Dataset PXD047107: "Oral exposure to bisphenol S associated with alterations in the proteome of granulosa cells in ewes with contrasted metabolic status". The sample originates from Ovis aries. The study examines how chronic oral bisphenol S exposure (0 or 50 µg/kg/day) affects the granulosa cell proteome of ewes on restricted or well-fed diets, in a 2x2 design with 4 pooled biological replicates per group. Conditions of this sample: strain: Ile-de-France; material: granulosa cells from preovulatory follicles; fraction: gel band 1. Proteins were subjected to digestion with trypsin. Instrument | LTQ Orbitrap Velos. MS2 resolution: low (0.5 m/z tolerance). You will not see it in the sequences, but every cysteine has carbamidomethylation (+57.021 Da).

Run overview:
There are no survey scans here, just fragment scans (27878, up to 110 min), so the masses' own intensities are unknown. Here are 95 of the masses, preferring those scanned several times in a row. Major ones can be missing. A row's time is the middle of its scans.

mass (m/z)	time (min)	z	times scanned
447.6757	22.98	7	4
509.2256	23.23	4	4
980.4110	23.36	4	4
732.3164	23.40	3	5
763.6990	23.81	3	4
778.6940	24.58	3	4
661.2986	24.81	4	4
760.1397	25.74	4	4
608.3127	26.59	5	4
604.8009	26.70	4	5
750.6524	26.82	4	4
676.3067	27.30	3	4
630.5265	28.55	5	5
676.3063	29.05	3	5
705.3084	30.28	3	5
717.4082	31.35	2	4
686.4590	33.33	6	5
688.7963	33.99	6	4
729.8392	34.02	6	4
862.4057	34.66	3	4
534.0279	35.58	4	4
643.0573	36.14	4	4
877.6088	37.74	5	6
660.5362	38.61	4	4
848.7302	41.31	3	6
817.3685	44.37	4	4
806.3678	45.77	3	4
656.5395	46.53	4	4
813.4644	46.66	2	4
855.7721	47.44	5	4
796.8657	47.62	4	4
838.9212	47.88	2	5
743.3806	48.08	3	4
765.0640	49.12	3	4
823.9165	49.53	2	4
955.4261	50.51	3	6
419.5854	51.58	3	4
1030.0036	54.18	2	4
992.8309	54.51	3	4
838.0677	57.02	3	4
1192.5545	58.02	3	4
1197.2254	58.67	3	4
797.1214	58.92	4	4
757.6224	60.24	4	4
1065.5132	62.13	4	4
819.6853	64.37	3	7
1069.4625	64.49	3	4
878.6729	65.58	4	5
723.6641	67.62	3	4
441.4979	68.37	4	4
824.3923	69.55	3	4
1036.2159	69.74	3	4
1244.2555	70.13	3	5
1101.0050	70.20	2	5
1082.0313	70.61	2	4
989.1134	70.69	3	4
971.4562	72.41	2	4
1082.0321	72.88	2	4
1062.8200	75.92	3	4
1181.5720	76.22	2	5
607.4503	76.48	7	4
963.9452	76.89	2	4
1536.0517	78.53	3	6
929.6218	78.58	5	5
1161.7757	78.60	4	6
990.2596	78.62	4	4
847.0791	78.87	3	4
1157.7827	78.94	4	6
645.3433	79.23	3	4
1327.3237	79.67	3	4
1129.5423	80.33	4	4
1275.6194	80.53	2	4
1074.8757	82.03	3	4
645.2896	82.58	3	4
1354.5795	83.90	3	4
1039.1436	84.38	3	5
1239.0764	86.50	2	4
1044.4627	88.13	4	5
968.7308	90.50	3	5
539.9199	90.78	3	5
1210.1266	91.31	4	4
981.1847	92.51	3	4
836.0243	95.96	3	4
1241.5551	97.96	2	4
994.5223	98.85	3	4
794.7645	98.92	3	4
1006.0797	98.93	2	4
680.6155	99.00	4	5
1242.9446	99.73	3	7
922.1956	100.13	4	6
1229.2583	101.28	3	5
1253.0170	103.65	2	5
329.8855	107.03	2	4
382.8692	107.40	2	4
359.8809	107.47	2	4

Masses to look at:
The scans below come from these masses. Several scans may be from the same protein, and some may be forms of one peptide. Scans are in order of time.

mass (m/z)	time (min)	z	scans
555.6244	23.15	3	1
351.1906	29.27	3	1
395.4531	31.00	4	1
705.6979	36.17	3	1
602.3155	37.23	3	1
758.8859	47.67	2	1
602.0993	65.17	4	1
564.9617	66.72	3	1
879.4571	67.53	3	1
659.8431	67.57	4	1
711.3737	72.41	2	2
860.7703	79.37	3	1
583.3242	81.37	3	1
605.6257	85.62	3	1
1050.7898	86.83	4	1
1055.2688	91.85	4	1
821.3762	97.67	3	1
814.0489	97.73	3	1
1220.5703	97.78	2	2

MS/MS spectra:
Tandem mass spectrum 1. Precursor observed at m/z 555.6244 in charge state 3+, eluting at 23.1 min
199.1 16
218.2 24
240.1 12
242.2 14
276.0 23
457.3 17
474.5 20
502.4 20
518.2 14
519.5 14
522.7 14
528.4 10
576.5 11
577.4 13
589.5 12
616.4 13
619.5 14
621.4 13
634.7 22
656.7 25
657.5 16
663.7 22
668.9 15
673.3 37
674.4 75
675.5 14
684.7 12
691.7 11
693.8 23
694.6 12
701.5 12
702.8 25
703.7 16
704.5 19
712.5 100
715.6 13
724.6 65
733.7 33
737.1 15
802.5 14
Annotation:
y2: 218.2
y5: 577.4
y6: 674.4
y7: 802.5
y9²⁺: 522.7
y11²⁺: 668.9
y12²⁺: 712.5
y13³⁺: 518.2
b2: 242.2
b5: 621.4
b12²⁺: 724.6
b12-H2O²⁺: 715.6
y6 iso1: 675.5
Top hit: LKSYENQKPPFDAK 90%

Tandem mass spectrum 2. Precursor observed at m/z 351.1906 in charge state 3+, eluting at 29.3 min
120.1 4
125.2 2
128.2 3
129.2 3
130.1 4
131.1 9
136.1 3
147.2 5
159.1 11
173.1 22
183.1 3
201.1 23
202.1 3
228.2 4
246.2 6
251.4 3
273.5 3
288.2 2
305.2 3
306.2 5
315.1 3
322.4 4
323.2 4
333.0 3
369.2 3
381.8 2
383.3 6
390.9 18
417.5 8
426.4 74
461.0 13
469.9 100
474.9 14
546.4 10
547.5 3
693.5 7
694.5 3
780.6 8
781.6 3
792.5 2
Annotation:
y1: 147.2
y2: 246.2
y3: 383.3
y4: 546.4
y5: 693.5
y6: 780.6
y6²⁺: 390.9
y7²⁺: 426.4
y8²⁺: 469.9
b2: 201.1
y1-H2O: 129.2
y2-H2O: 228.2
y6-H2O²⁺: 381.8
y7-H2O²⁺: 417.5
y8-H2O²⁺: 461.0
a2: 173.1
imm(F): 120.1
imm(Y): 136.1
y4 iso1: 547.5
y5 iso1: 694.5
y6 iso1: 781.6
Top hit: ISASFYHVK 99%

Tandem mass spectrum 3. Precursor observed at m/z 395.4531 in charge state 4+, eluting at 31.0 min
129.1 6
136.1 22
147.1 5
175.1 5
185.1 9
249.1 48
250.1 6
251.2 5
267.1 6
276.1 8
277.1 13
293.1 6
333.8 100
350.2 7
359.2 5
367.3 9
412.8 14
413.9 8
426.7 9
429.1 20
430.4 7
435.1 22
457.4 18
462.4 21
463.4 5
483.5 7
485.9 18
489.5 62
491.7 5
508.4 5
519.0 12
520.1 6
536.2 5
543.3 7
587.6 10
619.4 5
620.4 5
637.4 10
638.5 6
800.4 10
Annotation:
y1: 147.1
y4²⁺: 276.1
y5²⁺: 333.8
y7²⁺: 426.7
y8²⁺: 462.4
y9²⁺: 519.0
y10²⁺: 587.6
y11³⁺: 435.1
y12³⁺: 489.5
b2: 277.1
b4: 543.3
b8²⁺: 457.4
y1-H2O: 129.1
a2: 249.1
imm(Y): 136.1
Top hit: LYEHIAADDRFTK 99%

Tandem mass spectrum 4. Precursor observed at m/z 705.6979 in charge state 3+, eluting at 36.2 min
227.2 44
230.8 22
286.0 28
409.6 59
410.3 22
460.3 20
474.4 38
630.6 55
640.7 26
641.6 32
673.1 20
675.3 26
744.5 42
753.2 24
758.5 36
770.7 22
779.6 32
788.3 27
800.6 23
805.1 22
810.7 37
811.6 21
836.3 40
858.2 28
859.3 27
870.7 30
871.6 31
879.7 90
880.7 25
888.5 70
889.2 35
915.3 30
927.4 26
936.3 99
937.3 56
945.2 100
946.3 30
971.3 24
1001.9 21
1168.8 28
Annotation:
y3: 460.3
y3²⁺: 230.8
y8²⁺: 474.4
y13²⁺: 753.2
y14²⁺: 788.3
y16²⁺: 888.5
y17²⁺: 945.2
y17³⁺: 630.6
y18²⁺: 1001.9
b2: 227.2
b11: 1168.8
b15²⁺: 770.7
b18²⁺: 971.3
Top hit: ILISLATGNREEGGEDRER 99%

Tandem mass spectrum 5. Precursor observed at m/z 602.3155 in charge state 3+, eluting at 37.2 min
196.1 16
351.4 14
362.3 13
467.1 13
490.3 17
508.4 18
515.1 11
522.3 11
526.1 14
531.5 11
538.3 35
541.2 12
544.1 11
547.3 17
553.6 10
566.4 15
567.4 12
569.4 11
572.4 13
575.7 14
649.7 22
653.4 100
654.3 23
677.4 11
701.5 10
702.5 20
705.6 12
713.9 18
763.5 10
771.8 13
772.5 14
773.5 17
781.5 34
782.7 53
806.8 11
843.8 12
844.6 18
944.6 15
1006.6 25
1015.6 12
Annotation:
y4: 538.3
y5: 653.4
y6: 781.5
y7: 944.6
y8: 1015.6
y8²⁺: 508.4
y9²⁺: 544.1
y12²⁺: 713.9
y13²⁺: 782.7
y13³⁺: 522.3
b3-NH3: 362.3
b4-NH3: 490.3
b6-H2O: 701.5
b6-NH3: 702.5
b7-H2O: 772.5
b8-NH3: 844.6
b9-H2O: 1006.6
a3 or b6-H2O²⁺: 351.4
y13-H2O²⁺ or b7-NH3: 773.5
y5 iso1: 654.3
Top hit: QIHQLVAAYKDAYER 99%

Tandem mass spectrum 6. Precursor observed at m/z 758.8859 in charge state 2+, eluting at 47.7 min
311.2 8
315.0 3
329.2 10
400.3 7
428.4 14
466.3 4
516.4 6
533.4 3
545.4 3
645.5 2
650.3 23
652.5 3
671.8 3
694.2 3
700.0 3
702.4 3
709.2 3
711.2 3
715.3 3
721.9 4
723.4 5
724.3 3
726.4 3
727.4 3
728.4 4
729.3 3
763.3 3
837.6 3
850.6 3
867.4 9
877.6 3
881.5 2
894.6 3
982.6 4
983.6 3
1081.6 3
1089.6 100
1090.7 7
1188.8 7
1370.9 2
Annotation:
y5: 650.3
y6: 763.3
y7: 877.6
y9: 1089.6
y9²⁺: 545.4
y10: 1188.8
y12²⁺: 702.4
b3: 329.2
b4: 428.4
b8: 867.4
b3-H2O: 311.2
a4: 400.3
a7: 726.4
y9 iso1: 1090.7
Top hit: ISQVPDNLPDYQK 99%

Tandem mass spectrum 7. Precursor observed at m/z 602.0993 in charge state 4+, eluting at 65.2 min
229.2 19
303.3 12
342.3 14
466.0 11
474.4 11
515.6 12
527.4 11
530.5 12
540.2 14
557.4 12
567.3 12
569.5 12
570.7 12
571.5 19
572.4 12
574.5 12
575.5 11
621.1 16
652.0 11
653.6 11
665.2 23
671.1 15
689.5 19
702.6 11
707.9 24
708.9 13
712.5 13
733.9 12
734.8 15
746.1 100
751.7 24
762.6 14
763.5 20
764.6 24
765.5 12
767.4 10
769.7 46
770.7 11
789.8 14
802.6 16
Annotation: none
Top hit: not identified

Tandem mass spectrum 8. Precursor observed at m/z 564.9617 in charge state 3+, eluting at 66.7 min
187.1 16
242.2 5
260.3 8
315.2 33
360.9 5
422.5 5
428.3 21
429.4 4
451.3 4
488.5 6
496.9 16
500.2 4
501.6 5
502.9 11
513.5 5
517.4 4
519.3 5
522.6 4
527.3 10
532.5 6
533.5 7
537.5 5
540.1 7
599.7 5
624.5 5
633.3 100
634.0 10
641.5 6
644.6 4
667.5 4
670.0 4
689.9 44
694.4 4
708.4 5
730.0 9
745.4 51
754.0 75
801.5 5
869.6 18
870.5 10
Annotation:
y10²⁺: 527.3
y12²⁺: 633.3
y13²⁺: 689.9
y14²⁺: 754.0
y14³⁺: 502.9
b2: 187.1
b3: 315.2
b4: 428.3
b14²⁺: 745.4
Top hit: SVQLPDGGWGLHIEGK 90%

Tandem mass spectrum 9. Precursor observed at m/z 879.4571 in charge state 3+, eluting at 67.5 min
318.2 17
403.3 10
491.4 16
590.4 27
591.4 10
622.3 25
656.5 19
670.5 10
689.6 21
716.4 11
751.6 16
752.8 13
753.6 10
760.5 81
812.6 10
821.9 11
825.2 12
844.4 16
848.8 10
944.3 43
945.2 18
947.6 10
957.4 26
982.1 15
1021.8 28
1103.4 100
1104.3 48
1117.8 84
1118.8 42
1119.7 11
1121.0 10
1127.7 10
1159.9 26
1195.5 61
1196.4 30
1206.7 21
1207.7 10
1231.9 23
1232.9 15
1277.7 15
Annotation:
y4: 491.4
y5: 590.4
y6: 689.6
y7: 760.5
y10: 1117.8
y17²⁺: 944.3
b5: 622.3
b10: 1206.7
b11: 1277.7
b22³⁺: 821.9
b13-H2O²⁺: 751.6
y13²⁺ or b19³⁺: 716.4
b22²⁺ or y11: 1231.9
y5 iso1: 591.4
y10 iso1: 1118.8
b10 iso1: 1207.7
Top hit: SYENQKPPFDAKNPFLAVVTTNR 90%

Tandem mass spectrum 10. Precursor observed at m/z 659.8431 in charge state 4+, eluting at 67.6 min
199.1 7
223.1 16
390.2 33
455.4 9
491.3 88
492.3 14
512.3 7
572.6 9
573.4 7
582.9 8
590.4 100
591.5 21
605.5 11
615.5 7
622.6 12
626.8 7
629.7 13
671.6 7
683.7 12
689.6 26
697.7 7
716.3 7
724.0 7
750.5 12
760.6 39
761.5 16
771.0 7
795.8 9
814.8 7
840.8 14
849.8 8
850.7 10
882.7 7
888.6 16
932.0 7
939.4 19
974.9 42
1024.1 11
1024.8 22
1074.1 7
Same neutral mass as scan 9, in a different charge state and at about the same time. Shared peaks include that scan's b5, y4, y5 and y6.
Annotation:
y3: 390.2
y4: 491.3
y5: 590.4
y6: 689.6
y22³⁺: 850.7
b5: 622.6
b6: 750.5
b15²⁺: 882.7
b16²⁺: 939.4
b17²⁺: 974.9
b18²⁺: 1024.1
y5-H2O: 572.6
a2: 223.1
y7 or b13²⁺: 760.6
y4 iso1: 492.3
y5 iso1: 591.5
Top hit: SYENQKPPFDAKNPFLAVVTTNR 99%

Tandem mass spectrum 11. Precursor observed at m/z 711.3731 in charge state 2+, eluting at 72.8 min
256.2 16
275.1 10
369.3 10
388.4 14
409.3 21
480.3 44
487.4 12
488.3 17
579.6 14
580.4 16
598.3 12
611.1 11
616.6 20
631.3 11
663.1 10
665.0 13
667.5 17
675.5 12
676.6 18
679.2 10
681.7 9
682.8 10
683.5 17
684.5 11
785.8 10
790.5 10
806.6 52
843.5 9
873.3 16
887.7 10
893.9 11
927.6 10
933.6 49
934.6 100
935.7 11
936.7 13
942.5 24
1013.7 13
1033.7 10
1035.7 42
Annotation:
y3: 409.3
y4: 480.3
y5: 579.6
y7: 806.6
y8: 934.6
y9: 1035.7
b5: 488.3
b8: 843.5
b9: 942.5
b10: 1013.7
y6-H2O: 675.5
b3-H2O: 256.2
b4-H2O: 369.3
b6-H2O: 598.3
b6 or y11-H2O²⁺: 616.6
y8 iso1: 935.7
Top hit: DGTLTQLNVAFSR 99%

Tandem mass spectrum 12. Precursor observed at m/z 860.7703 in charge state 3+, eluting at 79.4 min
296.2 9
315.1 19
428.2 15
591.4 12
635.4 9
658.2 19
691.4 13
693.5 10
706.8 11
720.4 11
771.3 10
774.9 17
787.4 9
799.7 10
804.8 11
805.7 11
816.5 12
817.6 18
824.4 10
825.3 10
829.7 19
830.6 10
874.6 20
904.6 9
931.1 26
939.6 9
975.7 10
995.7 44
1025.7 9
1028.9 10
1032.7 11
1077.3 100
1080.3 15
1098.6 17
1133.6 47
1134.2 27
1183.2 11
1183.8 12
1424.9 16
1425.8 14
Annotation:
y9: 1098.6
y12²⁺: 693.5
y13²⁺: 774.9
y15²⁺: 874.6
y16²⁺: 931.1
y17²⁺: 995.7
y18²⁺: 1077.3
y19²⁺: 1133.6
y20²⁺: 1183.2
b3: 315.1
b4: 428.2
b5: 591.4
b5²⁺: 296.2
b6: 720.4
b8: 904.6
b9: 1032.7
b7-NH3: 816.5
y11²⁺ or y17-H2O³⁺: 658.2
Top hit: TNVLYELAQYASEPAEQEQLRK 99%

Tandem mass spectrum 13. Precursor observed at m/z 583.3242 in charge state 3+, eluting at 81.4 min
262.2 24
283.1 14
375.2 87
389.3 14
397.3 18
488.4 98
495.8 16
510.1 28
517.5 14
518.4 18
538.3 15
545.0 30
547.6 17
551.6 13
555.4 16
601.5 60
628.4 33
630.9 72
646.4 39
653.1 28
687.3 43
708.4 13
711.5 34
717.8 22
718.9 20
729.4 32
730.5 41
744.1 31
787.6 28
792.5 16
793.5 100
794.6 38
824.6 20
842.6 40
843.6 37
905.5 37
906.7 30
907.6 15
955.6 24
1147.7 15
Annotation:
y3: 375.2
y4: 488.4
y5: 601.5
y6: 730.5
b8: 792.5
b9: 905.5
b10²⁺: 510.1
b11: 1147.7
b12²⁺: 630.9
b13²⁺: 687.3
b15²⁺: 787.6
y2 or b3: 262.2
b14²⁺ or y13²⁺: 744.1
Top hit: GFGSDKEAILELIISR 99%

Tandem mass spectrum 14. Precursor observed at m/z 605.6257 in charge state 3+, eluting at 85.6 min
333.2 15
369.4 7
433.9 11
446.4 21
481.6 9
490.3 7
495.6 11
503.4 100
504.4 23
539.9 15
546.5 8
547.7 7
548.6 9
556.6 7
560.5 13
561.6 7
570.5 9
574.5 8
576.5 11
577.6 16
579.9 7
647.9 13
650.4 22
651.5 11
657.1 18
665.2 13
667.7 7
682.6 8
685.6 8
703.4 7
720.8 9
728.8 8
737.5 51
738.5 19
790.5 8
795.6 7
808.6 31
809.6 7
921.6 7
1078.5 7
Annotation: none
Top hit: no reliable match

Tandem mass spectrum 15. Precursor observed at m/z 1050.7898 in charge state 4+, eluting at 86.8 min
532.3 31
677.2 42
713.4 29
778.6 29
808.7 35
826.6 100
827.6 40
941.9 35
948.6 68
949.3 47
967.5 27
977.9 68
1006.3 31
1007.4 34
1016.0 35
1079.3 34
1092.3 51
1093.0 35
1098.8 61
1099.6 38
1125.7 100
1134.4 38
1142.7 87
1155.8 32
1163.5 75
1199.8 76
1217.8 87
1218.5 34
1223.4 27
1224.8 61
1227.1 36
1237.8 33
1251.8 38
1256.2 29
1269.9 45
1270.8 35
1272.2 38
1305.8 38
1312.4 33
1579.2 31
Annotation:
y9: 1098.8
y25³⁺: 977.9
y29³⁺: 1125.7
y33³⁺: 1305.8
b6: 713.4
b7: 826.6
b10: 1155.8
b11: 1269.9
b17²⁺: 967.5
b21²⁺: 1227.1
b11-H2O: 1251.8
b7 iso1: 827.6
y9 iso1: 1099.6
b11 iso1: 1270.8
Top hit: TALTYYLDITNPPRTNVLYELAQYASEPAEQEQLRK via the M+1 peak 80%; alternatively something unlisted 20%

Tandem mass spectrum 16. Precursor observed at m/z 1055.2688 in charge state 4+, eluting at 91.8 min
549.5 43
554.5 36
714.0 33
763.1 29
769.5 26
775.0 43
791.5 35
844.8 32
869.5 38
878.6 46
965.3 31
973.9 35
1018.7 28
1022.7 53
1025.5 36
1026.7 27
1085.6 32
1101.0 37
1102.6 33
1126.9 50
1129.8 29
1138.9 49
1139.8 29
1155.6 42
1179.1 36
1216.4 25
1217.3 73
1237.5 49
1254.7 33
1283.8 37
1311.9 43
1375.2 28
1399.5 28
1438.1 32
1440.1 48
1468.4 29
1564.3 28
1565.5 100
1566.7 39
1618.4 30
Annotation: none
Top hit: unknown

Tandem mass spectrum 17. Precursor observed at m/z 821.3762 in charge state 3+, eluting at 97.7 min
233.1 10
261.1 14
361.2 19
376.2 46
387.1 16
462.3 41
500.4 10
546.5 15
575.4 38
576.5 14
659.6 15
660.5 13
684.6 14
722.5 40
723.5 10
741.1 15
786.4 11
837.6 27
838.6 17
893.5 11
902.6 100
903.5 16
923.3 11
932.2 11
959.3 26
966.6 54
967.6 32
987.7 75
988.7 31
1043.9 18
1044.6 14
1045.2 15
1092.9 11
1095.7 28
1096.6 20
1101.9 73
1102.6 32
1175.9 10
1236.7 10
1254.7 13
Annotation:
y2: 361.2
y3: 462.3
y4: 575.4
y5: 722.5
y6: 837.6
y7: 966.6
y8: 1095.7
y15²⁺: 902.6
y16²⁺: 959.3
y17²⁺: 987.7
y18²⁺: 1043.9
y19²⁺: 1101.9
b2: 261.1
b3: 376.2
b5: 546.5
b6: 659.6
b12: 1254.7
b13²⁺: 684.6
y15-H2O²⁺: 893.5
b12-H2O: 1236.7
a2: 233.1
y4 iso1: 576.5
y5 iso1: 723.5
y6 iso1: 838.6
y7 iso1: 967.6
y8 iso1: 1096.6
Top hit: IFDLGLGDDDGNLEEDFITWR + a sodium ion in place of a proton (+21.982 Da) (site open) 90%

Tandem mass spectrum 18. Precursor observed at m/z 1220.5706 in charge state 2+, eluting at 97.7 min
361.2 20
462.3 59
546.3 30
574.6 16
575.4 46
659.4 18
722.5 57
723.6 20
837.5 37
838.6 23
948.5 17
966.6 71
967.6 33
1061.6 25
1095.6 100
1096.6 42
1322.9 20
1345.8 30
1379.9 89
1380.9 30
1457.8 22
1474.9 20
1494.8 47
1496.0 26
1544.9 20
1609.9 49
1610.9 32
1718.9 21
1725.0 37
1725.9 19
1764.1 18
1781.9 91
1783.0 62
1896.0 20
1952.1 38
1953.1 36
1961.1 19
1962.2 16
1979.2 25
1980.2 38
Relative to scan 17, this peptide measures about 21.98 Da lighter. The peaks in common include that scan's b6, y2, y3, y4, y5, y6, y7 and y8.
Annotation:
y2: 361.2
y3: 462.3
y4: 575.4
y5: 722.5
y6: 837.5
y7: 966.6
y8: 1095.6
y10: 1322.9
y11: 1379.9
y12: 1494.8
y13: 1609.9
y14: 1725.0
y15: 1781.9
y17: 1952.1
b5: 546.3
b6: 659.4
b10: 1061.6
b13: 1345.8
b14: 1474.9
b16: 1718.9
b18: 1979.2
b14-NH3: 1457.8
b18-H2O: 1961.1
y5 iso1: 723.6
y6 iso1: 838.6
y7 iso1: 967.6
y8 iso1: 1096.6
y11 iso1: 1380.9
y12 iso1: 1496.0
y13 iso1: 1610.9
y14 iso1: 1725.9
y15 iso1: 1783.0
y17 iso1: 1953.1
b18-H2O iso1: 1962.2
b18 iso1: 1980.2
Top hit: IFDLGLGDDDGNLEEDFITWR 99%

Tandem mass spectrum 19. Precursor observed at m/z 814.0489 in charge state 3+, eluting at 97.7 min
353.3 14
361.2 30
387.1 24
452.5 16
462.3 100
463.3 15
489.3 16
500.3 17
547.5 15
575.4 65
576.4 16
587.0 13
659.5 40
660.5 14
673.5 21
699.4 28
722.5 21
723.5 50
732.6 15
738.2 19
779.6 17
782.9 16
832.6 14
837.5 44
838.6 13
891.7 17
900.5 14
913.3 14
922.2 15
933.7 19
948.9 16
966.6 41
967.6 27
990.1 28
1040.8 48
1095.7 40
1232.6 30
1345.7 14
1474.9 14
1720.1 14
The same neutral mass as scan 18, in a different charge state and at about the same time. Recurring here: scan 18's b13, y2, y3, y4, y5, y6, y7 and y8.
Annotation:
y2: 361.2
y3: 462.3
y4: 575.4
y5: 722.5
y6: 837.5
y7: 966.6
y8: 1095.7
y15²⁺: 891.7
b4: 489.3
b6: 659.5
b12: 1232.6
b13: 1345.7
b13²⁺: 673.5
b14²⁺: 738.2
b17²⁺: 933.7
b18²⁺: 990.1
b19²⁺: 1040.8
b7-NH3: 699.4
y3 iso1: 463.3
y4 iso1: 576.4
b6 iso1: 660.5
y6 iso1: 838.6
y7 iso1: 967.6
Top hit: IFDLGLGDDDGNLEEDFITWR 99%

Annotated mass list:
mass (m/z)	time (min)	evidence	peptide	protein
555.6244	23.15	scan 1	LKSYENQKPPFDAK	POR
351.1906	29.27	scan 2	ISASFYHVK	EIF3B
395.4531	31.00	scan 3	LYEHIAADDRFTK	LSS
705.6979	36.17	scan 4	ILISLATGNREEGGEDRER	ANXA6
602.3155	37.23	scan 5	QIHQLVAAYKDAYER	ANXA6
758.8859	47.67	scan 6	ISQVPDNLPDYQK	LSS
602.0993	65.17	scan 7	unknown	-
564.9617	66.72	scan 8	SVQLPDGGWGLHIEGK	LSS
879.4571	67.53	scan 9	SYENQKPPFDAKNPFLAVVTTNR	POR
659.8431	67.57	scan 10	SYENQKPPFDAKNPFLAVVTTNR	POR
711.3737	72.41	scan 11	DGTLTQLNVAFSR	POR
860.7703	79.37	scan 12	TNVLYELAQYASEPAEQEQLRK	POR
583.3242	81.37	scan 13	GFGSDKEAILELIISR	ANXA6
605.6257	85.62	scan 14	unknown	-
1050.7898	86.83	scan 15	TALTYYLDITNPPRTNVLYELAQYASEPAEQEQLRK via the M+1 peak (uncertain)	POR, if the peptide is right
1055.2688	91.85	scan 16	unknown	-
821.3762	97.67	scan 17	IFDLGLGDDDGNLEEDFITWR, carrying a sodium ion in place of a proton (+21.982 Da) at an undetermined site	POR
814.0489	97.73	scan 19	IFDLGLGDDDGNLEEDFITWR	POR
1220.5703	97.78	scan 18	IFDLGLGDDDGNLEEDFITWR	POR

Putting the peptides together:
- Scans 1, 9, 10, 11, 12, 17, 18 and 19: 5 peptides of Cytochrome p450 oxidoreductase (POR, A0AC11CHD9). These scans cover residues 309-329, 375-399, 492-513 and 694-706 of its 787 residues. Scan 15 may belong here too.
- Scans 3, 6 and 8: 3 peptides of Lanosterol synthase (LSS, A0AC11DNU7). These scans cover residues 134-149, 320-332 and 421-433 of its 733 residues.
- Scans 4, 5 and 13: 3 peptides of Annexin A6 (ANXA6, A0AC11BTE7). These scans cover residues 115-130, 206-220 and 580-598 of its 753 residues.